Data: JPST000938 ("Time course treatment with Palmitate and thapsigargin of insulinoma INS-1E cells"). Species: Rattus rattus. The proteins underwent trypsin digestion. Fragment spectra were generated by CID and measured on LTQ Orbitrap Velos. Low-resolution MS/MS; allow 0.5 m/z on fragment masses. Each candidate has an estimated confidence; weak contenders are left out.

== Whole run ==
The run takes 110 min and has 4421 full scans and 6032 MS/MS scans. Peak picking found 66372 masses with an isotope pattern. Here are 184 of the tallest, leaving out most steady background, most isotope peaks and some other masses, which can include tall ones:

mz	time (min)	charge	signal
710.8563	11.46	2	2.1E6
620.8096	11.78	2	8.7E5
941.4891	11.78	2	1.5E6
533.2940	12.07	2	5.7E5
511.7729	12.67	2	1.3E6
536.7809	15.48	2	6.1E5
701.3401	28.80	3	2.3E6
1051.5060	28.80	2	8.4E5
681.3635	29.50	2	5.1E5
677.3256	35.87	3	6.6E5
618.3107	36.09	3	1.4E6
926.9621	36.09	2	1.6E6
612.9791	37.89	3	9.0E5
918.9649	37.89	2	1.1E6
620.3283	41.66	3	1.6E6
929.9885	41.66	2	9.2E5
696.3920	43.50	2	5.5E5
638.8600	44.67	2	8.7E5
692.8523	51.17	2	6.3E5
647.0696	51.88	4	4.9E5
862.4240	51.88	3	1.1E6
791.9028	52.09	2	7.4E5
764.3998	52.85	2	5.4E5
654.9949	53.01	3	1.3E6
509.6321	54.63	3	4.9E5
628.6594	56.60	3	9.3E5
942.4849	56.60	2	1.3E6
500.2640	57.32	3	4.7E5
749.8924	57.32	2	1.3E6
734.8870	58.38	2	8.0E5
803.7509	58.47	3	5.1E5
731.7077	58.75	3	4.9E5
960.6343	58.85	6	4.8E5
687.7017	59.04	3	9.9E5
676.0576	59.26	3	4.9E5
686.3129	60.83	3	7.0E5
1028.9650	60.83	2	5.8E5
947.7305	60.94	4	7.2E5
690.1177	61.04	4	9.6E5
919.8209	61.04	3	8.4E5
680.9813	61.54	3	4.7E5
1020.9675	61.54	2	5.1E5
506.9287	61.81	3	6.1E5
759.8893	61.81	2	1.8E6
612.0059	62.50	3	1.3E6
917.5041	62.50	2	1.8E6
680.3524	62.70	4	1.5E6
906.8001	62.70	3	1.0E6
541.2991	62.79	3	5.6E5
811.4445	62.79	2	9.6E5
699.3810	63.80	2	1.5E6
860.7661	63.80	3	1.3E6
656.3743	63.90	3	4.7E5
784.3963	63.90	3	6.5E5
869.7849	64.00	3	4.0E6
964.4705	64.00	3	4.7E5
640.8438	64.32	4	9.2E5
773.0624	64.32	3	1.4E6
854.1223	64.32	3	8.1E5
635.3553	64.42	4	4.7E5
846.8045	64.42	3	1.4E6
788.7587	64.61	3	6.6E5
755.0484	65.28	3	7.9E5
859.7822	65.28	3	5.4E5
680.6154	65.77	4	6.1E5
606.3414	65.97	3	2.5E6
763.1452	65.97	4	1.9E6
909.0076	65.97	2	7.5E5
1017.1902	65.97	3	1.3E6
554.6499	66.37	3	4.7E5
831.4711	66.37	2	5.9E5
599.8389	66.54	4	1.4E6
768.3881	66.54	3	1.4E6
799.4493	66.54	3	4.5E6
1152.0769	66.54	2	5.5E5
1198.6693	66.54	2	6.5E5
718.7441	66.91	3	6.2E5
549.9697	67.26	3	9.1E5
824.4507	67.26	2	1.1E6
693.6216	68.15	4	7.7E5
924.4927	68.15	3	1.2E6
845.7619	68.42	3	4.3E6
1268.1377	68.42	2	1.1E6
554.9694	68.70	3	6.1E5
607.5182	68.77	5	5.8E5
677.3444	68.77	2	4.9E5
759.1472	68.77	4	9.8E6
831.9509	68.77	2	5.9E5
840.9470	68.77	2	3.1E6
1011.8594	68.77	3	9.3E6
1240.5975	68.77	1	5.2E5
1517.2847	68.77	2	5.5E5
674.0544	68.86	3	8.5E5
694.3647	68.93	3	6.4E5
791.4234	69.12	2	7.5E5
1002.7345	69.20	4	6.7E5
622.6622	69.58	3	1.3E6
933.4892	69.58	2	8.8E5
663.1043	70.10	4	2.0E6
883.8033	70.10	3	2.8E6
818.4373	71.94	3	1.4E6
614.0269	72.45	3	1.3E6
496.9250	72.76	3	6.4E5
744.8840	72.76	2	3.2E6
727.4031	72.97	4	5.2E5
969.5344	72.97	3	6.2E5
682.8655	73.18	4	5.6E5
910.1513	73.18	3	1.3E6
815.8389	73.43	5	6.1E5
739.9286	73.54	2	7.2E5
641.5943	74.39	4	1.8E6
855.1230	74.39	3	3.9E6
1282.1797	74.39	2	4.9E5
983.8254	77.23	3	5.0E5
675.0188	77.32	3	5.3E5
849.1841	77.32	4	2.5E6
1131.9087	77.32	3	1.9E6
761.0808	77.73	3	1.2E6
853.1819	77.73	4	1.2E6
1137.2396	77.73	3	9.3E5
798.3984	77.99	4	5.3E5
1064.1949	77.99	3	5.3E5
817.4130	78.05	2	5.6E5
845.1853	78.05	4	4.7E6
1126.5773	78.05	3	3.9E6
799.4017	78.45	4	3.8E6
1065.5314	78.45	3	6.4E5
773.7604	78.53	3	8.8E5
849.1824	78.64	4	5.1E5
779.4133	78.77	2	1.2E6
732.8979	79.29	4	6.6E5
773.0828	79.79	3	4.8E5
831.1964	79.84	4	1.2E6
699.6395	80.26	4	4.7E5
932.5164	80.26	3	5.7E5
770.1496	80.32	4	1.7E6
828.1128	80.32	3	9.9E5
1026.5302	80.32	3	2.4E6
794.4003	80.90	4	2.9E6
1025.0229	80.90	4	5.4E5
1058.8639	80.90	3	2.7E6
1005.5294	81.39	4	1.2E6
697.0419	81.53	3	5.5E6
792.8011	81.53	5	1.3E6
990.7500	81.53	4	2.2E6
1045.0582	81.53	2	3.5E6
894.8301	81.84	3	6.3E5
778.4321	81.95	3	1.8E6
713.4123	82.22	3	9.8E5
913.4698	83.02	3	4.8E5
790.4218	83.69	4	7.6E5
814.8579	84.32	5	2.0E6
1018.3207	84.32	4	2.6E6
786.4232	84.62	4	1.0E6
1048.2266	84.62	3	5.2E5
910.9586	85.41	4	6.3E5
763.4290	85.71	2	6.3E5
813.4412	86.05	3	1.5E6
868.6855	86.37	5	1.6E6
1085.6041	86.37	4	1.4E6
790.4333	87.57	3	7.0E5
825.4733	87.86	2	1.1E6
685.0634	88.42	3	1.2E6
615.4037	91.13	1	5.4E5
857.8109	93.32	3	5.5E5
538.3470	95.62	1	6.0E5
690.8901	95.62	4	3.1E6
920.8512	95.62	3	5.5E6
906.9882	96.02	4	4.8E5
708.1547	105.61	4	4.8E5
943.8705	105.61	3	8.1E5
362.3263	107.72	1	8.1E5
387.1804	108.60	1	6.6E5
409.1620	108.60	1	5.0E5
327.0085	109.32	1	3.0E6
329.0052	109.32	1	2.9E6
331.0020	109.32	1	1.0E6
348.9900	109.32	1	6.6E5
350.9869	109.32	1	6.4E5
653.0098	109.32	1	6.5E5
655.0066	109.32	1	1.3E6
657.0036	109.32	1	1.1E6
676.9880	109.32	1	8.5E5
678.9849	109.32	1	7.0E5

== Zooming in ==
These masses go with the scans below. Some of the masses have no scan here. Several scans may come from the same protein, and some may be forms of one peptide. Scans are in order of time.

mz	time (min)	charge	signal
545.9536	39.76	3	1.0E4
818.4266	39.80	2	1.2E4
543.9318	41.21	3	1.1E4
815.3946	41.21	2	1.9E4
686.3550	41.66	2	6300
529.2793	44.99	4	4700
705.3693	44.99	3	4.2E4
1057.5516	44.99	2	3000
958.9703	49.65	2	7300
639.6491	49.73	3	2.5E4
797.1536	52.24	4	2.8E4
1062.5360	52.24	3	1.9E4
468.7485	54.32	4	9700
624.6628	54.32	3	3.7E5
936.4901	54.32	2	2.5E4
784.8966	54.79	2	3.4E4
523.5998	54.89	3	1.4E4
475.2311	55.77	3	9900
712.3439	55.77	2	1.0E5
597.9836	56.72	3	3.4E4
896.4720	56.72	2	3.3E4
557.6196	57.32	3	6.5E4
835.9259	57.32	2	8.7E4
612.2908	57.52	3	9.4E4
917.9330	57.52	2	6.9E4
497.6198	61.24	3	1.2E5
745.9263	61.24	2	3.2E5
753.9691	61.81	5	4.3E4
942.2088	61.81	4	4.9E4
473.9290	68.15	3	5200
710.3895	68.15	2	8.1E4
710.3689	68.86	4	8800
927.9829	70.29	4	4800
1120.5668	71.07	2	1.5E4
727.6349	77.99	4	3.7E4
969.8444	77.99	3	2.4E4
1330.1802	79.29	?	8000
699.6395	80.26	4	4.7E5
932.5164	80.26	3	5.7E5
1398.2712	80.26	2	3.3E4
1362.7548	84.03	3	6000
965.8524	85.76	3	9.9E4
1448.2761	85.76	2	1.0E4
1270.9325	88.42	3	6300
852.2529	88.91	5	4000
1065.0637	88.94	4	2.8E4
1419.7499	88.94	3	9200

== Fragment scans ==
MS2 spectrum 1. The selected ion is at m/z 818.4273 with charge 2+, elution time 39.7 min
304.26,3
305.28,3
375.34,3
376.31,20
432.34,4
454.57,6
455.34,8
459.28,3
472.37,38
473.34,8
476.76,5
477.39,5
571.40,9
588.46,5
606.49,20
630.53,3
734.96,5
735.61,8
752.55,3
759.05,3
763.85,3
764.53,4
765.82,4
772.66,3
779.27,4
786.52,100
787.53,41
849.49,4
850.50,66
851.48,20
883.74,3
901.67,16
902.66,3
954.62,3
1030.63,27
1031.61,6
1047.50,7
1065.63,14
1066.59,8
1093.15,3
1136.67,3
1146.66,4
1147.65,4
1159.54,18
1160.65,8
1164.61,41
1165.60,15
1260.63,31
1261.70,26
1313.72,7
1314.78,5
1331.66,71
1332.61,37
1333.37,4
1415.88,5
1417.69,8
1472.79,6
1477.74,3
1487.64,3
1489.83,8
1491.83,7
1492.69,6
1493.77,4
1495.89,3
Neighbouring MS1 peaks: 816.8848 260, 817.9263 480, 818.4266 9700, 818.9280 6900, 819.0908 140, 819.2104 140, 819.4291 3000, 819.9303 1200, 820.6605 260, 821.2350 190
Proposed peptides:
1. (+304.21)-ATEEDSQVPSIR 0.99
Ions assigned:
| m/z | ion |
|---|---|
| 375.34 | y3 |
| 472.37 | y4 |
| 571.40 | y5 |
| 786.52 | y7 |
| 901.67 | y8 |
| 1030.63 | y9 |
| 1159.54 | y10 |
| 1260.63 | y11 |
| 376.31 | b1 |
| 477.39 | b2 |
| 606.49 | b3 |
| 735.61 | b4 |
| 850.50 | b5 |
| 1065.63 | b7 |
| 1164.61 | b8 |
| 1261.70 | b9 |
| 455.34 | y4-NH3 |
| 459.28 | b2-H2O |
| 588.46 | b3-H2O |
| 1047.50 | b7-H2O |
| 1146.66 | b8-H2O |
| 1331.66 | b10-NH3 |
| 1136.67 | a8 |
| 473.34 | y4 isotope |
| 787.53 | y7 isotope |
| 851.48 | b5 isotope |
| 902.66 | y8 isotope |
| 1031.61 | y9 isotope |
| 1066.59 | b7 isotope |
| 1160.65 | y10 isotope |
| 1165.60 | b8 isotope |
| 1332.61 | b10-NH3 isotope |

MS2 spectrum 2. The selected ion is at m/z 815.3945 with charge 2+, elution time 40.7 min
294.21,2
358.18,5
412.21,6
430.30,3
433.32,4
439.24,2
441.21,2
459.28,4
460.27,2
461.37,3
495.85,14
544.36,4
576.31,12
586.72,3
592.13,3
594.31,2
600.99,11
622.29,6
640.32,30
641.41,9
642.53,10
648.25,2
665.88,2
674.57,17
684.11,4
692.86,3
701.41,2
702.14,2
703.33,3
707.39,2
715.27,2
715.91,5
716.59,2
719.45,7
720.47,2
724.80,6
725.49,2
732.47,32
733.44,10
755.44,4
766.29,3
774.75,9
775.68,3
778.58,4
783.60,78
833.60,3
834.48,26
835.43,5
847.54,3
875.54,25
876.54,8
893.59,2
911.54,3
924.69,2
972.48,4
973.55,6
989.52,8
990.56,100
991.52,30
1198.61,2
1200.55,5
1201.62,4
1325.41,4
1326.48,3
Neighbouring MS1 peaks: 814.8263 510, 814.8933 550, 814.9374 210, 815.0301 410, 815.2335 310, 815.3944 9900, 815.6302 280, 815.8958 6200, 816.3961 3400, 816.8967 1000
Proposed peptides:
1. (+304.21)-QNGDDPLM(+15.99)TYR 0.90
Ions assigned:
| m/z | ion |
|---|---|
| 439.24 | y3 |
| 911.54 | y7 |
| 433.32 | b1 |
| 719.45 | b4 |
| 834.48 | b5 |
| 701.41 | b4-H2O |
| 576.31 | a3 |
| 720.47 | b4 isotope |
| 835.43 | b5 isotope |

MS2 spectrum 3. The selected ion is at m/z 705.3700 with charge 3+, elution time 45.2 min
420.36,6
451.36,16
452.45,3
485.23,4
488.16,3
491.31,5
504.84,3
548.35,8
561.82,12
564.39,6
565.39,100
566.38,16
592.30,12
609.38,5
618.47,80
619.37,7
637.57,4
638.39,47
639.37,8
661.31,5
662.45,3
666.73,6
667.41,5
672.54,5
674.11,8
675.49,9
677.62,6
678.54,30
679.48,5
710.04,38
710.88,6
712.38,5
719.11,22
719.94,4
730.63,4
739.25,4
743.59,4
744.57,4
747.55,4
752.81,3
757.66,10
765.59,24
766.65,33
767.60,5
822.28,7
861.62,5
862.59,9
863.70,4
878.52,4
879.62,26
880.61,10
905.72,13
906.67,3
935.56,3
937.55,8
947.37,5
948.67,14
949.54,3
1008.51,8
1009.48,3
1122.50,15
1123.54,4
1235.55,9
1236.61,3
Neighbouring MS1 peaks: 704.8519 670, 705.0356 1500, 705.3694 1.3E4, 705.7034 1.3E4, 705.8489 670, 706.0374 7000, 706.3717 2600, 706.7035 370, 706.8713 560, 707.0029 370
Proposed peptides:
1. (+304.21)-DAM(+15.99)PSDANLNSINK(+304.21) 0.99
Ions assigned:
| m/z | ion |
|---|---|
| 451.36 | y1 |
| 565.39 | y2 |
| 678.54 | y3 |
| 765.59 | y4 |
| 879.62 | y5 |
| 420.36 | b1 |
| 491.31 | b2 |
| 638.39 | b3 |
| 937.55 | b6 |
| 1008.51 | b7 |
| 504.84 | b7++ |
| 1122.50 | b8 |
| 561.82 | b8++ |
| 1235.55 | b9 |
| 618.47 | b9++ |
| 675.49 | b10++ |
| 719.11 | b11++ |
| 548.35 | y2-NH3 |
| 747.55 | y4-H2O |
| 861.62 | y5-H2O |
| 862.59 | y5-NH3 |
| 710.04 | b11-H2O++ |
| 766.65 | b12-H2O++ |
| 452.45 | y1 isotope |
| 566.38 | y2 isotope |
| 639.37 | b3 isotope |
| 679.48 | y3 isotope |
| 863.70 | y5-NH3 isotope |
| 880.61 | y5 isotope |
| 1009.48 | b7 isotope |
| 1123.54 | b8 isotope |
| 1236.61 | b9 isotope |

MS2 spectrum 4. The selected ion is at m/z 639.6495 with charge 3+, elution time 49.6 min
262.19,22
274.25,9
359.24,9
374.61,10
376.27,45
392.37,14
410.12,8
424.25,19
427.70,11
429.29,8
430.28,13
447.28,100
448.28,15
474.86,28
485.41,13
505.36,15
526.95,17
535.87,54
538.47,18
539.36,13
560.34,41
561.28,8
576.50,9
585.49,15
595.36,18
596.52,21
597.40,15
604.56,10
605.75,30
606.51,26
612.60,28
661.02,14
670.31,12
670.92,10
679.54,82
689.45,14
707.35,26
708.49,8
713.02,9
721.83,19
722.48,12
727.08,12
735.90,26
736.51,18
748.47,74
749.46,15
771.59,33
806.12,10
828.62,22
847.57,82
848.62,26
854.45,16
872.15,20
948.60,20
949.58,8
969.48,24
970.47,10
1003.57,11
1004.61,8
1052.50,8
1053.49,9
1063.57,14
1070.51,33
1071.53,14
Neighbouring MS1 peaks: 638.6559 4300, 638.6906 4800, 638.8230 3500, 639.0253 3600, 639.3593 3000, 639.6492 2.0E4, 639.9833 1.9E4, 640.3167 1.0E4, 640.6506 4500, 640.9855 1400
Proposed peptides:
1. (+304.21)-SLDQVTDM(+15.99)M(+15.99)IANSR 0.99
Ions assigned:
| m/z | ion |
|---|---|
| 262.19 | y2 |
| 376.27 | y3 |
| 447.28 | y4 |
| 560.34 | y5 |
| 854.45 | y7 |
| 427.70 | y7++ |
| 969.48 | y8 |
| 485.41 | y8++ |
| 1070.51 | y9 |
| 535.87 | y9++ |
| 585.49 | y10++ |
| 392.37 | b1 |
| 505.36 | b2 |
| 748.47 | b4 |
| 847.57 | b5 |
| 948.60 | b6 |
| 1063.57 | b7 |
| 605.75 | b8++ |
| 679.54 | b9++ |
| 735.90 | b10++ |
| 771.59 | b11++ |
| 828.62 | b12++ |
| 872.15 | b13++ |
| 359.24 | y3-NH3 |
| 429.29 | y4-H2O |
| 430.28 | y4-NH3 |
| 1053.49 | y9-NH3 |
| 727.08 | b10-H2O++ |
| 448.28 | y4 isotope |
| 561.28 | y5 isotope |
| 749.46 | b4 isotope |
| 848.62 | b5 isotope |
| 949.58 | b6 isotope |
| 970.47 | y8 isotope |
| 1071.53 | y9 isotope |

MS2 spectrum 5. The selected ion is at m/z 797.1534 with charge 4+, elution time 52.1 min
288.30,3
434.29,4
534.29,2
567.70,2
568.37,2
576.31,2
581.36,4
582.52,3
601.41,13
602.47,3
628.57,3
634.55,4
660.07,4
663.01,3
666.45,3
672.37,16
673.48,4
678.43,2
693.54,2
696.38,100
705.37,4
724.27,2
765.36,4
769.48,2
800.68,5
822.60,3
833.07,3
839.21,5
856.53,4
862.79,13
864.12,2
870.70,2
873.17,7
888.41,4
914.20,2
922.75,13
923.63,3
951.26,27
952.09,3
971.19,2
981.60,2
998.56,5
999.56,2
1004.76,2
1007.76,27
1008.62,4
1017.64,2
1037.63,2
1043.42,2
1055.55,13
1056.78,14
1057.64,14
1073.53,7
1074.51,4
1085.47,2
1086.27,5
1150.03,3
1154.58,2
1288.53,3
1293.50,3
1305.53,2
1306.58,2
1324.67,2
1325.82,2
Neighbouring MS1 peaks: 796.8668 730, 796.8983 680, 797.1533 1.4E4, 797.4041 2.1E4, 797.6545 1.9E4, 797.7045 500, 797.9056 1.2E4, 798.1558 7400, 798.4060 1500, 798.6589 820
Proposed peptides:
1. (+304.21)-ETAEQDRPSPNNTVGLVGQTDAPEVTR 0.99
Ions assigned:
| m/z | ion |
|---|---|
| 601.41 | y5 |
| 672.37 | y6 |
| 888.41 | y8 |
| 1073.53 | y10 |
| 434.29 | b1 |
| 765.36 | b11++ |
| 873.17 | b13++ |
| 922.75 | b14++ |
| 951.26 | b15++ |
| 1007.76 | b16++ |
| 1056.78 | b17++ |
| 1055.55 | y10-H2O |
| 1324.67 | y13-H2O |
| 602.47 | y5 isotope |
| 673.48 | y6 isotope |
| 1074.51 | y10 isotope |
| 1325.82 | y13-H2O isotope |

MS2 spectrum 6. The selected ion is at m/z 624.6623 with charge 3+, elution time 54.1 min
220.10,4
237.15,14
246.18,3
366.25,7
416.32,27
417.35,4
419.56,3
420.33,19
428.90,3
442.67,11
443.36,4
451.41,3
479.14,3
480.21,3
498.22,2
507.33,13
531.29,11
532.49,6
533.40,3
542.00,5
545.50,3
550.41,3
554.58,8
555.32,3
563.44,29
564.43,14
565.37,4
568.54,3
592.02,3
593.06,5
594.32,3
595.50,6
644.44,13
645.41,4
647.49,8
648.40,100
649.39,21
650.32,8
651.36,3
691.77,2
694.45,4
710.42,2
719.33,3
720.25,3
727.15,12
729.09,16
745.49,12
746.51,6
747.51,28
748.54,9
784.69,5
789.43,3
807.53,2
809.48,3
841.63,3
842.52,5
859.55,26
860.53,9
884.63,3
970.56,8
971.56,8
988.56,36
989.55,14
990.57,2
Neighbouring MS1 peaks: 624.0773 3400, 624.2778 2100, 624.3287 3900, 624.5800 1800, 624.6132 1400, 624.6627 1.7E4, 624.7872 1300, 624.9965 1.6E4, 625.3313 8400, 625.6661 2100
Proposed peptides:
1. (+304.21)-DLDVHENTIDGLAR 0.99
Ions assigned:
| m/z | ion |
|---|---|
| 246.18 | y2 |
| 416.32 | y4 |
| 531.29 | y5 |
| 644.44 | y6 |
| 745.49 | y7 |
| 859.55 | y8 |
| 988.56 | y9 |
| 563.44 | y10++ |
| 727.15 | y13++ |
| 420.33 | b1 |
| 648.40 | b3 |
| 747.51 | b4 |
| 884.63 | b5 |
| 442.67 | b5++ |
| 507.33 | b6++ |
| 729.09 | b10++ |
| 842.52 | y8-NH3 |
| 970.56 | y9-H2O |
| 971.56 | y9-NH3 |
| 554.58 | y10-H2O++ |
| 417.35 | y4 isotope |
| 645.41 | y6 isotope |
| 649.39 | b3 isotope |
| 746.51 | y7 isotope |
| 748.54 | b4 isotope |
| 860.53 | y8 isotope |
| 989.55 | y9 isotope |

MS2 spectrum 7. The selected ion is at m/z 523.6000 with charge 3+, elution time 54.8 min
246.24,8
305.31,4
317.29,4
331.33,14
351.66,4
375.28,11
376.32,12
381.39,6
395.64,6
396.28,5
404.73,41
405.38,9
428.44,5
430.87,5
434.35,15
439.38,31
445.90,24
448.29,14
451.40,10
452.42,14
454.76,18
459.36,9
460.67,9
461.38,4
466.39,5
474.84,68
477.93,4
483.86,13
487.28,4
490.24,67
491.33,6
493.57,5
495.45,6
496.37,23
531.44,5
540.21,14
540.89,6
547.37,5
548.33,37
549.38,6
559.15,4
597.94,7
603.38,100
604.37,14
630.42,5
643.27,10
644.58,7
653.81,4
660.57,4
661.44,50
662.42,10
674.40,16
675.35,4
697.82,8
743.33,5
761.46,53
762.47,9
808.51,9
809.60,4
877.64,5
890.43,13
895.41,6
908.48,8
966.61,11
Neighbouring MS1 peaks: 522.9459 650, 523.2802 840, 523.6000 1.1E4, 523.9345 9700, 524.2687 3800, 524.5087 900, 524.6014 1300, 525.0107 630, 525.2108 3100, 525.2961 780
Proposed peptides:
1. (+304.21)-ENLM(+15.99)SALDEAR 0.99
Ions assigned:
| m/z | ion |
|---|---|
| 246.24 | y2 |
| 375.28 | y3 |
| 490.24 | y4 |
| 603.38 | y5 |
| 674.40 | y6 |
| 761.46 | y7 |
| 381.39 | y7++ |
| 908.48 | y8 |
| 454.76 | y8++ |
| 434.35 | b1 |
| 548.33 | b2 |
| 661.44 | b3 |
| 331.33 | b3++ |
| 808.51 | b4 |
| 404.73 | b4++ |
| 448.29 | b5++ |
| 966.61 | b6 |
| 483.86 | b6++ |
| 540.21 | b7++ |
| 597.94 | b8++ |
| 890.43 | y8-H2O |
| 445.90 | y8-H2O++ |
| 439.38 | b5-H2O++ |
| 474.84 | b6-H2O++ |
| 491.33 | y4 isotope |
| 549.38 | b2 isotope |
| 604.37 | y5 isotope |
| 675.35 | y6 isotope |
| 762.47 | y7 isotope |
| 809.60 | b4 isotope |

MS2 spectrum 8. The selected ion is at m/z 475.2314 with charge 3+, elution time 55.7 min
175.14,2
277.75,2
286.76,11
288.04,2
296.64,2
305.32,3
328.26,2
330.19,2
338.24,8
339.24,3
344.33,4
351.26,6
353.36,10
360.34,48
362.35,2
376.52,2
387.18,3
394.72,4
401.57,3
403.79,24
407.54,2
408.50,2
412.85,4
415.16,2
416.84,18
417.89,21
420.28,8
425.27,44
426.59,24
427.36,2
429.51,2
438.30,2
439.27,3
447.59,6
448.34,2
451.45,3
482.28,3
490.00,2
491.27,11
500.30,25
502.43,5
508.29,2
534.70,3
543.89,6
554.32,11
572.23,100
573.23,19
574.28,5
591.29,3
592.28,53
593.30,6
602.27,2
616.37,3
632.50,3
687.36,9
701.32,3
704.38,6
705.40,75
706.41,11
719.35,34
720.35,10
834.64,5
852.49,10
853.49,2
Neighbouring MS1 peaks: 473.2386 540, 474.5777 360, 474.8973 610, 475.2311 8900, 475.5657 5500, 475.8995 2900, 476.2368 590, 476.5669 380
Proposed peptides:
1. (+304.21)-DGDLFM(+15.99)SYR 0.99
Ions assigned:
| m/z | ion |
|---|---|
| 175.14 | y1 |
| 338.24 | y2 |
| 425.27 | y3 |
| 572.23 | y4 |
| 286.76 | y4++ |
| 719.35 | y5 |
| 360.34 | y5++ |
| 416.84 | y6++ |
| 420.28 | b1 |
| 592.28 | b3 |
| 705.40 | b4 |
| 353.36 | b4++ |
| 852.49 | b5 |
| 426.59 | b5++ |
| 500.30 | b6++ |
| 543.89 | b7++ |
| 701.32 | y5-H2O |
| 687.36 | b4-H2O |
| 417.89 | b5-H2O++ |
| 491.27 | b6-H2O++ |
| 573.23 | y4 isotope |
| 593.30 | b3 isotope |
| 706.41 | b4 isotope |
| 720.35 | y5 isotope |
| 853.49 | b5 isotope |

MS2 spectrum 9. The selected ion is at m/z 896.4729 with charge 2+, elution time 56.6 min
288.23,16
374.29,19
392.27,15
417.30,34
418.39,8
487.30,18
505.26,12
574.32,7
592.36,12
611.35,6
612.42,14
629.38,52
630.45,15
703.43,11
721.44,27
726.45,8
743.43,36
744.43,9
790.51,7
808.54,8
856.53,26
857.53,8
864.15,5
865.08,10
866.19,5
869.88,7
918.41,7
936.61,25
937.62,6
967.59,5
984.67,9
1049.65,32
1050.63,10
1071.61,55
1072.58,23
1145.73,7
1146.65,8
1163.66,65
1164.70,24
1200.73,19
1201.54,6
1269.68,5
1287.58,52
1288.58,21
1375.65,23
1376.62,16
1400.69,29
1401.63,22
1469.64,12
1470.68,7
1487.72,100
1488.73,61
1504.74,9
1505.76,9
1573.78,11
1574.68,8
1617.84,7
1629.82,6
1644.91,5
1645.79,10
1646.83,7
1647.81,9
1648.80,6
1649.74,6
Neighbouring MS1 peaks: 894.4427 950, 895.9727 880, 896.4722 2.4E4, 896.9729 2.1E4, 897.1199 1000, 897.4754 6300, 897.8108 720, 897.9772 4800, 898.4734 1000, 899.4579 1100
Proposed peptides:
1. (+304.21)-SLSESQLNPDELR 0.99
Ions assigned:
| m/z | ion |
|---|---|
| 288.23 | y2 |
| 417.30 | y3 |
| 629.38 | y5 |
| 743.43 | y6 |
| 856.53 | y7 |
| 984.67 | y8 |
| 1071.61 | y9 |
| 1200.73 | y10 |
| 1287.58 | y11 |
| 1400.69 | y12 |
| 392.27 | b1 |
| 505.26 | b2 |
| 592.36 | b3 |
| 721.44 | b4 |
| 808.54 | b5 |
| 936.61 | b6 |
| 1049.65 | b7 |
| 1163.66 | b8 |
| 1375.65 | b10 |
| 1504.74 | b11 |
| 1617.84 | b12 |
| 611.35 | y5-H2O |
| 612.42 | y5-NH3 |
| 726.45 | y6-NH3 |
| 967.59 | y8-NH3 |
| 1269.68 | y11-H2O |
| 487.30 | b2-H2O |
| 574.32 | b3-H2O |
| 703.43 | b4-H2O |
| 790.51 | b5-H2O |
| 918.41 | b6-H2O |
| 1145.73 | b8-H2O |
| 1146.65 | b8-NH3 |
| 1487.72 | b11-NH3 |
| 418.39 | y3 isotope |
| 630.45 | y5 isotope |
| 744.43 | y6 isotope |
| 857.53 | y7 isotope |
| 937.62 | b6 isotope |
| 1050.63 | b7 isotope |
| 1072.58 | y9 isotope |
| 1164.70 | b8 isotope |
| 1201.54 | y10 isotope |
| 1288.58 | y11 isotope |
| 1376.62 | b10 isotope |
| 1401.63 | y12 isotope |
| 1488.73 | b11-NH3 isotope |
| 1505.76 | b11 isotope |

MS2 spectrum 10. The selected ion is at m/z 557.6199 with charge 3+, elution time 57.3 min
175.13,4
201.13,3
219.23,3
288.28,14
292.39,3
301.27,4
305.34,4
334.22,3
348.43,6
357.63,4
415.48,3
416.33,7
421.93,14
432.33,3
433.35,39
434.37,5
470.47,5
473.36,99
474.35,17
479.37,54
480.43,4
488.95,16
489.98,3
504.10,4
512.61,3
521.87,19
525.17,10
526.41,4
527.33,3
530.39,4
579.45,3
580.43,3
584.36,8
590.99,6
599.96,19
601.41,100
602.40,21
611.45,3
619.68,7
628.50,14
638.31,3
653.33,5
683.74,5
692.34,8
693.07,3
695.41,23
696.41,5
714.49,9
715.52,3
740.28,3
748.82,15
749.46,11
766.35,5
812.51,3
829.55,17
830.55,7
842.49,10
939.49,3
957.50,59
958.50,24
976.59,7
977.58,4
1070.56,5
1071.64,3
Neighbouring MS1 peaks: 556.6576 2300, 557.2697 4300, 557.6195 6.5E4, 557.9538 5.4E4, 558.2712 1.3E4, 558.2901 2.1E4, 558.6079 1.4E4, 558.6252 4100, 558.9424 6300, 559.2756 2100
Proposed peptides:
1. (+304.21)-QDFM(+15.99)DLQGQLR 0.99
Ions assigned:
| m/z | ion |
|---|---|
| 175.13 | y1 |
| 288.28 | y2 |
| 416.33 | y3 |
| 473.36 | y4 |
| 601.41 | y5 |
| 301.27 | y5++ |
| 714.49 | y6 |
| 829.55 | y7 |
| 415.48 | y7++ |
| 976.59 | y8 |
| 488.95 | y8++ |
| 433.35 | b1 |
| 695.41 | b3 |
| 842.49 | b4 |
| 421.93 | b4++ |
| 957.50 | b5 |
| 479.37 | b5++ |
| 1070.56 | b6 |
| 599.96 | b7++ |
| 628.50 | b8++ |
| 692.34 | b9++ |
| 748.82 | b10++ |
| 584.36 | y5-NH3 |
| 812.51 | y7-NH3 |
| 530.39 | b2-H2O |
| 939.49 | b5-H2O |
| 434.37 | b1 isotope |
| 474.35 | y4 isotope |
| 602.40 | y5 isotope |
| 696.41 | b3 isotope |
| 715.52 | y6 isotope |
| 830.55 | y7 isotope |
| 958.50 | b5 isotope |
| 977.58 | y8 isotope |
| 1071.64 | b6 isotope |

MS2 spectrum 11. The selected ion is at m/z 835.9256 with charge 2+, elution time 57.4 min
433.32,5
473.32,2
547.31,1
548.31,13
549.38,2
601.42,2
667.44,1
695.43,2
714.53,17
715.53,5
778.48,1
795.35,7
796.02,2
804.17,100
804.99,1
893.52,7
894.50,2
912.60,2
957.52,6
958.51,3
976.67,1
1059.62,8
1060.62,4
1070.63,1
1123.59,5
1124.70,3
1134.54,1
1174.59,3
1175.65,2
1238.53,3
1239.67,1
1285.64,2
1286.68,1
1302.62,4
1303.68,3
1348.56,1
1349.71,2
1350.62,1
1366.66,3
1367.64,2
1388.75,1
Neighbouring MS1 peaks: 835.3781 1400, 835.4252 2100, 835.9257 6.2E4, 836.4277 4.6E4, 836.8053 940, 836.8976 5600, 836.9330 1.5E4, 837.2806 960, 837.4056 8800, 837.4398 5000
Same neutral mass as scan 10, in a different charge state and at about the same time. Shared peaks include that scan's b1, b3, b5, y4 and y6.
Proposed peptides:
1. (+304.21)-QDFM(+15.99)DLQGQLR 0.99
Ions assigned:
| m/z | ion |
|---|---|
| 473.32 | y4 |
| 714.53 | y6 |
| 1123.59 | y9 |
| 433.32 | b1 |
| 548.31 | b2 |
| 695.43 | b3 |
| 957.52 | b5 |
| 1366.66 | b9-NH3 |
| 667.44 | a3 |
| 549.38 | b2 isotope |
| 715.53 | y6 isotope |
| 1124.70 | y9 isotope |
| 1367.64 | b9-NH3 isotope |

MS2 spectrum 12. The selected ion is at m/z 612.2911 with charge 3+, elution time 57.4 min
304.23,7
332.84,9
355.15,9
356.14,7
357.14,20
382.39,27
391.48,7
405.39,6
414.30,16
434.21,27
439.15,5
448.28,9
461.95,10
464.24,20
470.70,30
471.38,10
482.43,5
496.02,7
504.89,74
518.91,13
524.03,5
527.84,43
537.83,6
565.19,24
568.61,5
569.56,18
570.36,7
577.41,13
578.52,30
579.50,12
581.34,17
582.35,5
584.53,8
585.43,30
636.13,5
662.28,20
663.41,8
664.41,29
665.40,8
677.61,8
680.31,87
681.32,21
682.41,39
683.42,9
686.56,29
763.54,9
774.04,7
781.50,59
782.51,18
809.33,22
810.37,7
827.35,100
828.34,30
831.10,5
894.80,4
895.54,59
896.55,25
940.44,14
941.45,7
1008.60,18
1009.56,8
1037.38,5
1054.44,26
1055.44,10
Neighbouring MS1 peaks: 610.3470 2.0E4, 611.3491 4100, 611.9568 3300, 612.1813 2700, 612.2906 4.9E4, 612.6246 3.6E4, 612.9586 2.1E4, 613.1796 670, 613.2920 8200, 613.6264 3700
Proposed peptides:
1. (+304.21)-EFTVNIM(+15.99)DTC(+57.02)ER 0.99
Ions assigned:
| m/z | ion |
|---|---|
| 304.23 | y2 |
| 464.24 | y3 |
| 565.19 | y4 |
| 680.31 | y5 |
| 827.35 | y6 |
| 414.30 | y6++ |
| 940.44 | y7 |
| 470.70 | y7++ |
| 1054.44 | y8 |
| 527.84 | y8++ |
| 577.41 | y9++ |
| 434.21 | b1 |
| 581.34 | b2 |
| 682.41 | b3 |
| 781.50 | b4 |
| 895.54 | b5 |
| 1008.60 | b6 |
| 504.89 | b6++ |
| 578.52 | b7++ |
| 686.56 | b9++ |
| 831.10 | b11++ |
| 662.28 | y5-H2O |
| 809.33 | y6-H2O |
| 518.91 | y8-H2O++ |
| 664.41 | b3-H2O |
| 763.54 | b4-H2O |
| 569.56 | b7-H2O++ |
| 582.35 | b2 isotope |
| 663.41 | y5-H2O isotope |
| 665.40 | b3-H2O isotope |
| 681.32 | y5 isotope |
| 683.42 | b3 isotope |
| 782.51 | b4 isotope |
| 810.37 | y6-H2O isotope |
| 828.34 | y6 isotope |
| 896.55 | b5 isotope |
| 941.45 | y7 isotope |
| 1009.56 | b6 isotope |
| 1055.44 | y8 isotope |

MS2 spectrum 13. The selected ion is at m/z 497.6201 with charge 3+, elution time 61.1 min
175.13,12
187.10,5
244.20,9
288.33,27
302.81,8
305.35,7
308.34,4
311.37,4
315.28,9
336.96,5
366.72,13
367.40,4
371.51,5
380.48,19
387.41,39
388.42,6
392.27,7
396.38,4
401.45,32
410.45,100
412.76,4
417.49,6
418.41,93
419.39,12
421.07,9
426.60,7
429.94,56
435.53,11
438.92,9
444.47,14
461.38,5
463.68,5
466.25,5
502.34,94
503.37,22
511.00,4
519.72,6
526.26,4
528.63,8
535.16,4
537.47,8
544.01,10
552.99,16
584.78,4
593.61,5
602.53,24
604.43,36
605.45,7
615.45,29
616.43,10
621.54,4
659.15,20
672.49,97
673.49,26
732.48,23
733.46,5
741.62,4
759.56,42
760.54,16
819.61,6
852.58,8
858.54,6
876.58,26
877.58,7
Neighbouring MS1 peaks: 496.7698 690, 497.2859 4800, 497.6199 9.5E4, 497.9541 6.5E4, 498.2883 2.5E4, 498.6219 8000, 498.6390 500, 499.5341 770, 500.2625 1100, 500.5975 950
Proposed peptides:
1. (+304.21)-LADQSGLDVIR 0.99
Ions assigned:
| m/z | ion |
|---|---|
| 175.13 | y1 |
| 288.33 | y2 |
| 387.41 | y3 |
| 502.34 | y4 |
| 615.45 | y5 |
| 308.34 | y5++ |
| 672.49 | y6 |
| 336.96 | y6++ |
| 759.56 | y7 |
| 380.48 | y7++ |
| 444.47 | y8++ |
| 537.47 | y10++ |
| 418.41 | b1 |
| 604.43 | b3 |
| 302.81 | b3++ |
| 732.48 | b4 |
| 819.61 | b5 |
| 410.45 | b5++ |
| 876.58 | b6 |
| 438.92 | b6++ |
| 552.99 | b8++ |
| 602.53 | b9++ |
| 659.15 | b10++ |
| 435.53 | y8-H2O++ |
| 401.45 | b5-H2O++ |
| 858.54 | b6-H2O |
| 429.94 | b6-H2O++ |
| 544.01 | b8-H2O++ |
| 461.38 | a2 |
| 388.42 | y3 isotope |
| 419.39 | b1 isotope |
| 503.37 | y4 isotope |
| 605.45 | b3 isotope |
| 616.43 | y5 isotope |
| 673.49 | y6 isotope |
| 733.46 | b4 isotope |
| 760.54 | y7 isotope |
| 877.58 | b6 isotope |

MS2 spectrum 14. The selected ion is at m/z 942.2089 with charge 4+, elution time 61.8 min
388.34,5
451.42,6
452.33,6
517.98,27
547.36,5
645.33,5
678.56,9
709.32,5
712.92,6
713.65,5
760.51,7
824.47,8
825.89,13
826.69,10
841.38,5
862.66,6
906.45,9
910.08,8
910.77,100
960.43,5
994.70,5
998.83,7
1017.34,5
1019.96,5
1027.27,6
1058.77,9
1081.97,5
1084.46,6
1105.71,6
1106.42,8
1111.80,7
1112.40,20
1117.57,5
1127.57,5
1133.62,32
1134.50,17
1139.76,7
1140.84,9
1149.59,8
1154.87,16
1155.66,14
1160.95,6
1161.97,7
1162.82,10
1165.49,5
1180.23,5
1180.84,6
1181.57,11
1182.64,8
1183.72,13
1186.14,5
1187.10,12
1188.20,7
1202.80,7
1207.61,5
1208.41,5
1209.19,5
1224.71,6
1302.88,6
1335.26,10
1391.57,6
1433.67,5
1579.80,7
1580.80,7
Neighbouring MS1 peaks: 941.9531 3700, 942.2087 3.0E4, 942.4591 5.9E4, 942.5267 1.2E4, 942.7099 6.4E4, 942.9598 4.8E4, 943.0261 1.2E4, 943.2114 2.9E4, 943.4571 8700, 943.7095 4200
Proposed peptides:
1. (+304.21)-M(+15.99)AADDVEEYM(+15.99)IERPEPEFQDLNEK(+304.21)AR 0.90
Ions assigned:
| m/z | ion |
|---|---|
| 678.56 | y3 |
| 517.98 | y6++ |
| 1149.59 | y7 |
| 712.92 | y9++ |
| 825.89 | y11++ |
| 1017.34 | y14++ |
| 709.32 | b4 |
| 824.47 | b5 |
| 1181.57 | b8 |
| 1058.77 | b15++ |
| 906.45 | b6-NH3 |
| 1162.82 | b17-H2O++ |
| 1182.64 | b8 isotope |

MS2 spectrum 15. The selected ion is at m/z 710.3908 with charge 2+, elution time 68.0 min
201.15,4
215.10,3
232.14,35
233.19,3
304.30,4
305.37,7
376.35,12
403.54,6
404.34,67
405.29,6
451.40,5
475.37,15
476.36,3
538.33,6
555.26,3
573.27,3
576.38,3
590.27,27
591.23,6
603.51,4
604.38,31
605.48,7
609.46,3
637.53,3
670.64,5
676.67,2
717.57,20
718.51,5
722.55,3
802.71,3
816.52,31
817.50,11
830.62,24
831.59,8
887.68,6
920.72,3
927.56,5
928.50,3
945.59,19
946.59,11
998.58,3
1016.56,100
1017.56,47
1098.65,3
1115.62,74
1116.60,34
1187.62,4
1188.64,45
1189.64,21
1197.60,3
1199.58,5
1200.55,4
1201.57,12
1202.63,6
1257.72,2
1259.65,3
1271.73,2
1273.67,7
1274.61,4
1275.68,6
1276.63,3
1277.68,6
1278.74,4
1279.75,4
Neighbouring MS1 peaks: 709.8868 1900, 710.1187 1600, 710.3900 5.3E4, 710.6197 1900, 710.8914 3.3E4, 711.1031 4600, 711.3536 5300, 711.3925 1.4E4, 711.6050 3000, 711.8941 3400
Proposed peptides:
1. (+304.21)-VAELLGEGDGR 0.99
Ions assigned:
| m/z | ion |
|---|---|
| 232.14 | y2 |
| 590.27 | y6 |
| 816.52 | y8 |
| 945.59 | y9 |
| 1016.56 | y10 |
| 475.37 | b2 |
| 604.38 | b3 |
| 717.57 | b4 |
| 830.62 | b5 |
| 887.68 | b6 |
| 1188.64 | b9 |
| 215.10 | y2-NH3 |
| 573.27 | y6-NH3 |
| 927.56 | y9-H2O |
| 376.35 | a1 |
| 576.38 | a3 |
| 404.34 | b1 or y4 |
| 476.36 | b2 isotope |
| 591.23 | y6 isotope |
| 605.48 | b3 isotope |
| 718.51 | b4 isotope |
| 817.50 | y8 isotope |
| 831.59 | b5 isotope |
| 946.59 | y9 isotope |
| 1017.56 | y10 isotope |
| 1189.64 | b9 isotope |

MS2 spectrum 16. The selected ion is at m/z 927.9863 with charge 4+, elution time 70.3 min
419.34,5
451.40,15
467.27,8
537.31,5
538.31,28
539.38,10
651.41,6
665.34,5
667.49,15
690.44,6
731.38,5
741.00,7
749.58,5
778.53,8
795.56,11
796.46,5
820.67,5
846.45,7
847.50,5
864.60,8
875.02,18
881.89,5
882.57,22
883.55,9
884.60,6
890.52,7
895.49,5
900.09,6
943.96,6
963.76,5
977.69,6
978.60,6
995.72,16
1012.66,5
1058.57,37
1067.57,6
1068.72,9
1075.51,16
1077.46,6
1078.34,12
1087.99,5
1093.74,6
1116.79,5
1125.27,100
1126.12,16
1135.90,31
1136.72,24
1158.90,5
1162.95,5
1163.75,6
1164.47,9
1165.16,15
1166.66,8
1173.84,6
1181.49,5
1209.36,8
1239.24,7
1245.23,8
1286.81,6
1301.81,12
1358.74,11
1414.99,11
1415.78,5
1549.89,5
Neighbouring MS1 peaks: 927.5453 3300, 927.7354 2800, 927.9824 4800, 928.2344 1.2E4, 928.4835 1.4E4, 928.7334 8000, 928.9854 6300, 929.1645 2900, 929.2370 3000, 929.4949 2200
Proposed peptides:
1. (+304.21)-GSNTC(+57.02)ELVFEDC(+57.02)K(+304.21)VPAANILSQESK(+304.21) 0.99
Ions assigned:
| m/z | ion |
|---|---|
| 451.40 | y1 |
| 538.31 | y2 |
| 667.49 | y3 |
| 795.56 | y4 |
| 882.57 | y5 |
| 995.72 | y6 |
| 1075.51 | b13++ |
| 778.53 | y4-NH3 |
| 864.60 | y5-H2O |
| 977.69 | y6-H2O |
| 1164.47 | b15-H2O++ or b15-NH3++ |
| 539.38 | y2 isotope |
| 883.55 | y5 isotope |

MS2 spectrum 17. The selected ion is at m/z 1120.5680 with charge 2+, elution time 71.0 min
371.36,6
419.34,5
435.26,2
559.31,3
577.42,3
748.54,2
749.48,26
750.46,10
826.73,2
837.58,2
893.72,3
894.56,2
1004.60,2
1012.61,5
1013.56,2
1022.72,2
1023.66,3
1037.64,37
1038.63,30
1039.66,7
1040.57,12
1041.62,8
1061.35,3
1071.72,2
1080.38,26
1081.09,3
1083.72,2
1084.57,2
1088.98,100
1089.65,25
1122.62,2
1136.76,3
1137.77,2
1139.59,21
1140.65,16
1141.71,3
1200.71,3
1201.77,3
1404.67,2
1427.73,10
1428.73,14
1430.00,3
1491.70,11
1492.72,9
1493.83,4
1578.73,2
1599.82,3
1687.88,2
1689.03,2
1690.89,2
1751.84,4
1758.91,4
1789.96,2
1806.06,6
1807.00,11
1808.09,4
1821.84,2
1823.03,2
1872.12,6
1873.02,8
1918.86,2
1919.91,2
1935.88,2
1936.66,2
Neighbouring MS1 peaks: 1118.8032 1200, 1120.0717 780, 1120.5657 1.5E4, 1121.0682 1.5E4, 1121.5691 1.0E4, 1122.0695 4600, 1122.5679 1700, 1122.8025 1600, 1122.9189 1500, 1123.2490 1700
Proposed peptides:
1. (+304.21)-NASGDSGFVPNNILDIM(+15.99)R 0.99
Ions assigned:
| m/z | ion |
|---|---|
| 435.26 | y3 |
| 1004.60 | y8 |
| 1200.71 | y10 |
| 1491.70 | y13 |
| 1821.84 | y17 |
| 419.34 | b1 |
| 577.42 | b3 |
| 749.48 | b5 |
| 1040.57 | b8 |
| 1139.59 | b9 |
| 1690.89 | b14 |
| 1806.06 | b15 |
| 1083.72 | y9-H2O |
| 1084.57 | y9-NH3 |
| 559.31 | b3-H2O |
| 1023.66 | b8-NH3 |
| 1122.62 | b9-NH3 |
| 1012.61 | a8 |
| 750.46 | b5 isotope |
| 1041.62 | b8 isotope |
| 1140.65 | b9 isotope |
| 1492.72 | y13 isotope |
| 1823.03 | y17 isotope |

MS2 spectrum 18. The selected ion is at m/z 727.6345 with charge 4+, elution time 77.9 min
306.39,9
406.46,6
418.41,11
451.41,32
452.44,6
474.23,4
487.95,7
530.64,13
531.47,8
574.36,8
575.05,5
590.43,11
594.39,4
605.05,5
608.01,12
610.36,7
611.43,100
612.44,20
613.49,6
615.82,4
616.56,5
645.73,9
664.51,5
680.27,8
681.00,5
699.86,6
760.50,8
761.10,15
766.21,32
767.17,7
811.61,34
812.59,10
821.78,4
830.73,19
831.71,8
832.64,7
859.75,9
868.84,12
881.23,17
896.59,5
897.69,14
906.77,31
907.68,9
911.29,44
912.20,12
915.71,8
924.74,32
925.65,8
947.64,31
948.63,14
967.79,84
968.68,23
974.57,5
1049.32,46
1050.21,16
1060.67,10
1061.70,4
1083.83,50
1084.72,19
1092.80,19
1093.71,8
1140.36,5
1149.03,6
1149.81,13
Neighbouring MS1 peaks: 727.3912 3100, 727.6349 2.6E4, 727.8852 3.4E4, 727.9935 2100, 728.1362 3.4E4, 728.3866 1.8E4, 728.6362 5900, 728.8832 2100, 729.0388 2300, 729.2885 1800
Proposed peptides:
1. (+304.21)-ITALEDISTEDGDRLYSLC(+57.02)K(+304.21) 0.99
Ions assigned:
| m/z | ion |
|---|---|
| 451.41 | y1 |
| 611.43 | y2 |
| 306.39 | y2++ |
| 811.61 | y4 |
| 406.46 | y4++ |
| 974.57 | y5 |
| 487.95 | y5++ |
| 766.21 | y10++ |
| 830.73 | y11++ |
| 881.23 | y12++ |
| 924.74 | y13++ |
| 418.41 | b1 |
| 590.43 | b3 |
| 947.64 | b6 |
| 1060.67 | b7 |
| 911.29 | b14++ |
| 967.79 | b15++ |
| 1049.32 | b16++ |
| 1092.80 | b17++ |
| 594.39 | y2-NH3 |
| 1083.83 | b17-H2O++ |
| 452.44 | y1 isotope |
| 612.44 | y2 isotope |
| 812.59 | y4 isotope |
| 948.63 | b6 isotope |
| 1061.70 | b7 isotope |

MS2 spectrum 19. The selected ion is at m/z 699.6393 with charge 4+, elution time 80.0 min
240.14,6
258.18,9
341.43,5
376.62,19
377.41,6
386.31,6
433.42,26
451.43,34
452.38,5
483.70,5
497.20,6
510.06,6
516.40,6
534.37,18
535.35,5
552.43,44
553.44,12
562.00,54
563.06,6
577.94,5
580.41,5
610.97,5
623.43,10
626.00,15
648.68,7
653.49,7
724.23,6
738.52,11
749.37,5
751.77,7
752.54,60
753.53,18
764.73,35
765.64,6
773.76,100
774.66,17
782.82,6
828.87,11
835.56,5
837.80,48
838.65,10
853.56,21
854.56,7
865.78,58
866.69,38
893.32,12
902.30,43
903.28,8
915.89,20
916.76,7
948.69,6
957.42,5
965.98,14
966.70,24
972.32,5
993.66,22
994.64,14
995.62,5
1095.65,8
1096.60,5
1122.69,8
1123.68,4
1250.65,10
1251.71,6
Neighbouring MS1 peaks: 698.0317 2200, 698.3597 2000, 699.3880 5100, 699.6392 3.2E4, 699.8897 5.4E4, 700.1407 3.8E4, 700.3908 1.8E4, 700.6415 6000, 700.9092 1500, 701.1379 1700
Proposed peptides:
1. (+304.21)-ASAFALQEQPVVNAVIDDATK(+304.21) 0.99
Ions assigned:
| m/z | ion |
|---|---|
| 451.43 | y1 |
| 552.43 | y2 |
| 623.43 | y3 |
| 738.52 | y4 |
| 853.56 | y5 |
| 966.70 | y6 |
| 837.80 | y13++ |
| 902.30 | y14++ |
| 965.98 | y15++ |
| 534.37 | b3 |
| 752.54 | b5 |
| 993.66 | b7 |
| 562.00 | b8++ |
| 724.23 | b11++ |
| 915.89 | b15++ |
| 972.32 | b16++ |
| 835.56 | y5-H2O |
| 948.69 | y6-H2O |
| 893.32 | y14-H2O++ |
| 516.40 | b3-H2O |
| 653.49 | a4 |
| 433.42 | y1-H2O or b6++ |
| 626.00 | y9++ or b9++ |
| 764.73 | b12-H2O++ or y12-H2O++ |
| 773.76 | y12++ or b12++ |
| 865.78 | b14++ or b6 |
| 1122.69 | b8 or b19++ |
| 1250.65 | y9 or b9 |
| 452.38 | y1 isotope |
| 535.35 | b3 isotope |
| 553.44 | y2 isotope |
| 753.53 | b5 isotope |
| 854.56 | y5 isotope |
| 994.64 | b7 isotope |

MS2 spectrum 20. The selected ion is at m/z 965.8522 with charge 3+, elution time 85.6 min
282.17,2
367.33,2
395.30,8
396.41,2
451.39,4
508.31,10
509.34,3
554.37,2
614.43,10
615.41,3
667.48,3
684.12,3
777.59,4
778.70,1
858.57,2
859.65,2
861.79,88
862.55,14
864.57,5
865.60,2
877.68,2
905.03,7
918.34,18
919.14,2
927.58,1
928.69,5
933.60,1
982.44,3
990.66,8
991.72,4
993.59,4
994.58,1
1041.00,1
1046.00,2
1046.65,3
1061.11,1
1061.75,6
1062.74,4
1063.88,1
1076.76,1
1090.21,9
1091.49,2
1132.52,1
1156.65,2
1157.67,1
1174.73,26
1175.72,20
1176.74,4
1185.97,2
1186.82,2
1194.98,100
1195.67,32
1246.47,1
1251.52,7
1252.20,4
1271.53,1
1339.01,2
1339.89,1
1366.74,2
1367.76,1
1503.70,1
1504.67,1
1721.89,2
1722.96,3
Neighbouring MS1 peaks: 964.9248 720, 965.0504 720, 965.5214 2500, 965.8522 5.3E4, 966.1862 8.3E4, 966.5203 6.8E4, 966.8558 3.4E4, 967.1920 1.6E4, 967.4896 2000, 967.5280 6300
Proposed peptides:
1. (+42.01)-AAPLLPLSQQIPSGNPLYESYYK(+304.21) 0.99
Ions assigned:
| m/z | ion |
|---|---|
| 451.39 | y1 |
| 614.43 | y2 |
| 864.57 | y4 |
| 993.59 | y5 |
| 1156.65 | y6 |
| 1366.74 | y8 |
| 684.12 | y8++ |
| 1721.89 | y12 |
| 918.34 | y13++ |
| 1194.98 | y18++ |
| 1251.52 | y19++ |
| 282.17 | b3 |
| 395.30 | b4 |
| 508.31 | b5 |
| 933.60 | b9 |
| 1061.75 | b10 |
| 1174.73 | b11 |
| 861.79 | y12++ or b17-H2O++ |
| 396.41 | b4 isotope |
| 509.34 | b5 isotope |
| 615.41 | y2 isotope |
| 865.60 | y4 isotope |
| 994.58 | y5 isotope |
| 1062.74 | b10 isotope |
| 1175.72 | b11 isotope |
| 1367.76 | y8 isotope |

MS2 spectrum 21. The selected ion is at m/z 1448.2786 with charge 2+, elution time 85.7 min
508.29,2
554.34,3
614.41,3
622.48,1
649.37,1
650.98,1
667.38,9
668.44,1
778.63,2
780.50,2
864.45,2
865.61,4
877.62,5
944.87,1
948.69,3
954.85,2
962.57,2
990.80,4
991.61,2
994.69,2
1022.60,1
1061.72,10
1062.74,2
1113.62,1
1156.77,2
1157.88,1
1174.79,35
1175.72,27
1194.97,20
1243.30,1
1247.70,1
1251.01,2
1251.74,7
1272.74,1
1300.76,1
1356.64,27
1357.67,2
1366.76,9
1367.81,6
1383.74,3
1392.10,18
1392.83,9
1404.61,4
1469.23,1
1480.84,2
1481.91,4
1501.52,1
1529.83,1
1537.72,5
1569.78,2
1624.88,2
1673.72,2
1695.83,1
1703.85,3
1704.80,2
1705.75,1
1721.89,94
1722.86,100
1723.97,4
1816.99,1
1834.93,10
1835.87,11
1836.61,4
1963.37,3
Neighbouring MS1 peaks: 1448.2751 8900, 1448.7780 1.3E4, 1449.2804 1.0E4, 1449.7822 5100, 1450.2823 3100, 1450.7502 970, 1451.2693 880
Same neutral mass as scan 20, in a different charge state and at about the same time. Shared peaks include that scan's b5, b10, b11, y2, y4, y8, y12 and y18++.
Proposed peptides:
1. (+42.01)-AAPLLPLSQQIPSGNPLYESYYK(+304.21) 0.99
Ions assigned:
| m/z | ion |
|---|---|
| 614.41 | y2 |
| 864.45 | y4 |
| 1366.76 | y8 |
| 1480.84 | y9 |
| 1537.72 | y10 |
| 1721.89 | y12 |
| 1834.93 | y13 |
| 1194.97 | y18++ |
| 1356.64 | y21++ |
| 1392.10 | y22++ |
| 508.29 | b5 |
| 1061.72 | b10 |
| 1174.79 | b11 |
| 1529.83 | b15 |
| 1251.74 | y7-H2O |
| 1703.85 | y12-H2O |
| 1062.74 | b10 isotope |
| 1175.72 | b11 isotope |
| 1367.81 | y8 isotope |
| 1722.86 | y12 isotope |
| 1835.87 | y13 isotope |

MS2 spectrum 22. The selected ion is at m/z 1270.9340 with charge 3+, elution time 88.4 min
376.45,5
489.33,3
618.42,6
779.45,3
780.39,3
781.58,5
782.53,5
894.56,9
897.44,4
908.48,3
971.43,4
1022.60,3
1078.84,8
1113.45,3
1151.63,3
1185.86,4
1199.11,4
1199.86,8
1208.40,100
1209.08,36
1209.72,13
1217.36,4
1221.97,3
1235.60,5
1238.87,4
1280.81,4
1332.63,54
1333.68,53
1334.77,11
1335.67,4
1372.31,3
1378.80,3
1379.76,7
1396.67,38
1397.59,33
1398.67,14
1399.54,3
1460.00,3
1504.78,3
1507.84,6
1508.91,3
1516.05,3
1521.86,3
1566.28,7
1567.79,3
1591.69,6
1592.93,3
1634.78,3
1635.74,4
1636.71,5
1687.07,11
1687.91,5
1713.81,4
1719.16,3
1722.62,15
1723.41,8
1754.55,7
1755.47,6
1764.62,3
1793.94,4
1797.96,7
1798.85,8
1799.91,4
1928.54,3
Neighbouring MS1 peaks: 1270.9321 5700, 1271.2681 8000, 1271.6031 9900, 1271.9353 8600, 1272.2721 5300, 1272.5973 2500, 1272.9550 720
Proposed peptides:
1. (+304.21)-ALEYLQQEVEERFSESGDPSC(+57.02)LIM(+15.99)QSW(+31.99)AR 0.60
2. (+304.21)-ALEYLQQEVEERFSESGDP(+15.99)SC(+57.02)LIMQSW(+31.99)AR 0.20
3. something else 0.20
The peaks do not settle the modification site.
Ions assigned, assuming the first:
| m/z | ion |
|---|---|
| 1396.67 | y11 |
| 1217.36 | y20++ |
| 1516.05 | y25++ |
| 376.45 | b1 |
| 489.33 | b2 |
| 618.42 | b3 |
| 781.58 | b4 |
| 894.56 | b5 |
| 1022.60 | b6 |
| 1378.80 | b9 |
| 1507.84 | b10 |
| 1636.71 | b11 |
| 1078.84 | b15++ |
| 1208.40 | b18++ |
| 1397.59 | y11 isotope |
| 1508.91 | b10 isotope |

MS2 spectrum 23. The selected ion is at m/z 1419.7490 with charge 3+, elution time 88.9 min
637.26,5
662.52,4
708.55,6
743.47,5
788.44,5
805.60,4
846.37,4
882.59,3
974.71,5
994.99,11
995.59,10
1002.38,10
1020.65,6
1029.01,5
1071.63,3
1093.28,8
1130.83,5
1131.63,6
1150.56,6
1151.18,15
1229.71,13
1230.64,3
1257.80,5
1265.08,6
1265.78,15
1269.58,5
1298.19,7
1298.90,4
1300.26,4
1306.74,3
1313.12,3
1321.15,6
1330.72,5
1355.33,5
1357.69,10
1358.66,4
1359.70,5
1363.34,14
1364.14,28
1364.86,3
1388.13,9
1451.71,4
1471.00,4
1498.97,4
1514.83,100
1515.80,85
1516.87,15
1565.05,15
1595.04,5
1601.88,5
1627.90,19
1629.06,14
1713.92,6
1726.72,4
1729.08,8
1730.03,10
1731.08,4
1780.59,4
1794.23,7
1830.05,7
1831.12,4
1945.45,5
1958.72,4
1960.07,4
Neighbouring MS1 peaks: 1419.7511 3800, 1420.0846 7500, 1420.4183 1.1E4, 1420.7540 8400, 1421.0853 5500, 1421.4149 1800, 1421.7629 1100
Proposed peptides:
1. (+304.21)-GAAGVQNVEVQLENQM(+15.99)VLVQTTLPSQEVQALLESTGR 0.90
Ions assigned:
| m/z | ion |
|---|---|
| 662.52 | y6 |
| 846.37 | y8 |
| 1330.72 | y12 |
| 1514.83 | y14 |
| 1627.90 | y15 |
| 1729.08 | y16 |
| 1830.05 | y17 |
| 1029.01 | y19++ |
| 788.44 | b6 |
| 1229.71 | b10 |
| 1357.69 | b11 |
| 1471.00 | b12 |
| 1713.92 | b14 |
| 994.99 | b16++ |
| 1150.56 | b19++ |
| 1306.74 | b22-H2O++ |
| 1363.34 | b23-H2O++ |
| 1230.64 | b10 isotope |
| 1358.66 | b11 isotope |
| 1515.80 | y14 isotope |
| 1831.12 | y17 isotope |

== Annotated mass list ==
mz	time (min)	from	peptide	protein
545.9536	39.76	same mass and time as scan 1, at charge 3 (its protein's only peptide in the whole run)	(+304.21)-ATEEDSQVPSIR	Galnt1 (rests on one peptide)
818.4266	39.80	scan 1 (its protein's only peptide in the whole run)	(+304.21)-ATEEDSQVPSIR	Galnt1 (rests on one peptide)
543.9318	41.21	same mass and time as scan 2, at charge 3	(+304.21)-QNGDDPLM(+15.99)TYR	Lmna
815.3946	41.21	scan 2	(+304.21)-QNGDDPLM(+15.99)TYR	Lmna
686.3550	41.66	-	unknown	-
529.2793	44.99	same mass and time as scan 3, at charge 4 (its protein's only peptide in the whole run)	(+304.21)-DAM(+15.99)PSDANLNSINK(+304.21)	Ppp3ca (rests on one peptide)
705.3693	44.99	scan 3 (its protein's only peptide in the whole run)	(+304.21)-DAM(+15.99)PSDANLNSINK(+304.21)	Ppp3ca (rests on one peptide)
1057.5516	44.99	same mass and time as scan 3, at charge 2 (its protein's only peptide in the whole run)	(+304.21)-DAM(+15.99)PSDANLNSINK(+304.21)	Ppp3ca (rests on one peptide)
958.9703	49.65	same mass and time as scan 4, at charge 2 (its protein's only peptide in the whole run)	(+304.21)-SLDQVTDM(+15.99)M(+15.99)IANSR	Pard6b (rests on one peptide)
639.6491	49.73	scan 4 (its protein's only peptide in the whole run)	(+304.21)-SLDQVTDM(+15.99)M(+15.99)IANSR	Pard6b (rests on one peptide)
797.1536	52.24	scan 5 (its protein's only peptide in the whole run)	(+304.21)-ETAEQDRPSPNNTVGLVGQTDAPEVTR	Ints2 (rests on one peptide)
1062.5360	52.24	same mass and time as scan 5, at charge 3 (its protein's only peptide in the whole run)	(+304.21)-ETAEQDRPSPNNTVGLVGQTDAPEVTR	Ints2 (rests on one peptide)
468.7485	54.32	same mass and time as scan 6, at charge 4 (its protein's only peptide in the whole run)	(+304.21)-DLDVHENTIDGLAR	Spint2 (rests on one peptide)
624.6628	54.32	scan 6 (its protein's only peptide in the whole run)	(+304.21)-DLDVHENTIDGLAR	Spint2 (rests on one peptide)
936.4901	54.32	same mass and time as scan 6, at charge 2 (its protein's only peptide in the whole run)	(+304.21)-DLDVHENTIDGLAR	Spint2 (rests on one peptide)
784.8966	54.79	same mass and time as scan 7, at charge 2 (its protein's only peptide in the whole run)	(+304.21)-ENLM(+15.99)SALDEAR	Gart (rests on one peptide)
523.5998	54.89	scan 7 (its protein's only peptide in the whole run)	(+304.21)-ENLM(+15.99)SALDEAR	Gart (rests on one peptide)
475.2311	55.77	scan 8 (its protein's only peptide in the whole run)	(+304.21)-DGDLFM(+15.99)SYR	Nt5c2 (rests on one peptide)
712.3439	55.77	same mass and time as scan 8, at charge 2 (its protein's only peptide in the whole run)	(+304.21)-DGDLFM(+15.99)SYR	Nt5c2 (rests on one peptide)
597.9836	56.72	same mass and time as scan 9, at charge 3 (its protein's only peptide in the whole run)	(+304.21)-SLSESQLNPDELR	Gdf15 (rests on one peptide)
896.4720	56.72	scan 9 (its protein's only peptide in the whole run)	(+304.21)-SLSESQLNPDELR	Gdf15 (rests on one peptide)
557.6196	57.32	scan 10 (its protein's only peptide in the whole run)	(+304.21)-QDFM(+15.99)DLQGQLR	Crat (rests on one peptide)
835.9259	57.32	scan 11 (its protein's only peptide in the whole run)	(+304.21)-QDFM(+15.99)DLQGQLR	Crat (rests on one peptide)
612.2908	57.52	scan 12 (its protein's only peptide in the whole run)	(+304.21)-EFTVNIM(+15.99)DTC(+57.02)ER	Dnaja3 (rests on one peptide)
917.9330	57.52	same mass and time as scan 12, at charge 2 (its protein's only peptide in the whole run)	(+304.21)-EFTVNIM(+15.99)DTC(+57.02)ER	Dnaja3 (rests on one peptide)
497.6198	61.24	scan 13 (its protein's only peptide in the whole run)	(+304.21)-LADQSGLDVIR	Mrpl43 (rests on one peptide)
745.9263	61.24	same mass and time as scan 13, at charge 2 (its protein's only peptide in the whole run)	(+304.21)-LADQSGLDVIR	Mrpl43 (rests on one peptide)
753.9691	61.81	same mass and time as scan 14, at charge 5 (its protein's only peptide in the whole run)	(+304.21)-M(+15.99)AADDVEEYM(+15.99)IERPEPEFQDLNEK(+304.21)AR	Pdcd10 (rests on one peptide)
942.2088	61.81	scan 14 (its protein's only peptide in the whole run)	(+304.21)-M(+15.99)AADDVEEYM(+15.99)IERPEPEFQDLNEK(+304.21)AR	Pdcd10 (rests on one peptide)
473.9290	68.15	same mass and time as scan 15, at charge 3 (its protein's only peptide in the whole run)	(+304.21)-VAELLGEGDGR	Klc4 (rests on one peptide)
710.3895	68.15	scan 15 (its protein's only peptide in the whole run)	(+304.21)-VAELLGEGDGR	Klc4 (rests on one peptide)
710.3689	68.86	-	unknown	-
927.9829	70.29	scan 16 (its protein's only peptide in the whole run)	(+304.21)-GSNTC(+57.02)ELVFEDC(+57.02)K(+304.21)VPAANILSQESK(+304.21)	Ivd (rests on one peptide)
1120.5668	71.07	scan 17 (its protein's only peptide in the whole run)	(+304.21)-NASGDSGFVPNNILDIM(+15.99)R	Eps8 (rests on one peptide)
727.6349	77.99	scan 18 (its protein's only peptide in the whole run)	(+304.21)-ITALEDISTEDGDRLYSLC(+57.02)K(+304.21)	Zw10 (rests on one peptide)
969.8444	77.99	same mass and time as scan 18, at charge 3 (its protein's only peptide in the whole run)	(+304.21)-ITALEDISTEDGDRLYSLC(+57.02)K(+304.21)	Zw10 (rests on one peptide)
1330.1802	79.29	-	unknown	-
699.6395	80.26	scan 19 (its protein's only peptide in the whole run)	(+304.21)-ASAFALQEQPVVNAVIDDATK(+304.21)	Dlst (rests on one peptide)
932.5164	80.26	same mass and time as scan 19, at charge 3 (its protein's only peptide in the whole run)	(+304.21)-ASAFALQEQPVVNAVIDDATK(+304.21)	Dlst (rests on one peptide)
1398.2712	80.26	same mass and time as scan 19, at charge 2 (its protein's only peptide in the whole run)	(+304.21)-ASAFALQEQPVVNAVIDDATK(+304.21)	Dlst (rests on one peptide)
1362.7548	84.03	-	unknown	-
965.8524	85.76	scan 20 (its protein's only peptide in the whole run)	(+42.01)-AAPLLPLSQQIPSGNPLYESYYK(+304.21)	Eps15l1 (rests on one peptide)
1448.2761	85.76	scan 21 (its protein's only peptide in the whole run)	(+42.01)-AAPLLPLSQQIPSGNPLYESYYK(+304.21)	Eps15l1 (rests on one peptide)
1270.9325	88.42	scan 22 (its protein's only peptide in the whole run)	(+304.21)-ALEYLQQEVEERFSESGDPSC(+57.02)LIM(+15.99)QSW(+31.99)AR (uncertain)	Sart3, if the peptide is right (rests on one peptide)
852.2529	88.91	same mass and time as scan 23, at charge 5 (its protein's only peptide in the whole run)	(+304.21)-GAAGVQNVEVQLENQM(+15.99)VLVQTTLPSQEVQALLESTGR	Ccs (rests on one peptide)
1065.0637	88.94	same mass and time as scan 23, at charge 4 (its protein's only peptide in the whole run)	(+304.21)-GAAGVQNVEVQLENQM(+15.99)VLVQTTLPSQEVQALLESTGR	Ccs (rests on one peptide)
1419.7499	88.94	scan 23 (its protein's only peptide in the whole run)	(+304.21)-GAAGVQNVEVQLENQM(+15.99)VLVQTTLPSQEVQALLESTGR	Ccs (rests on one peptide)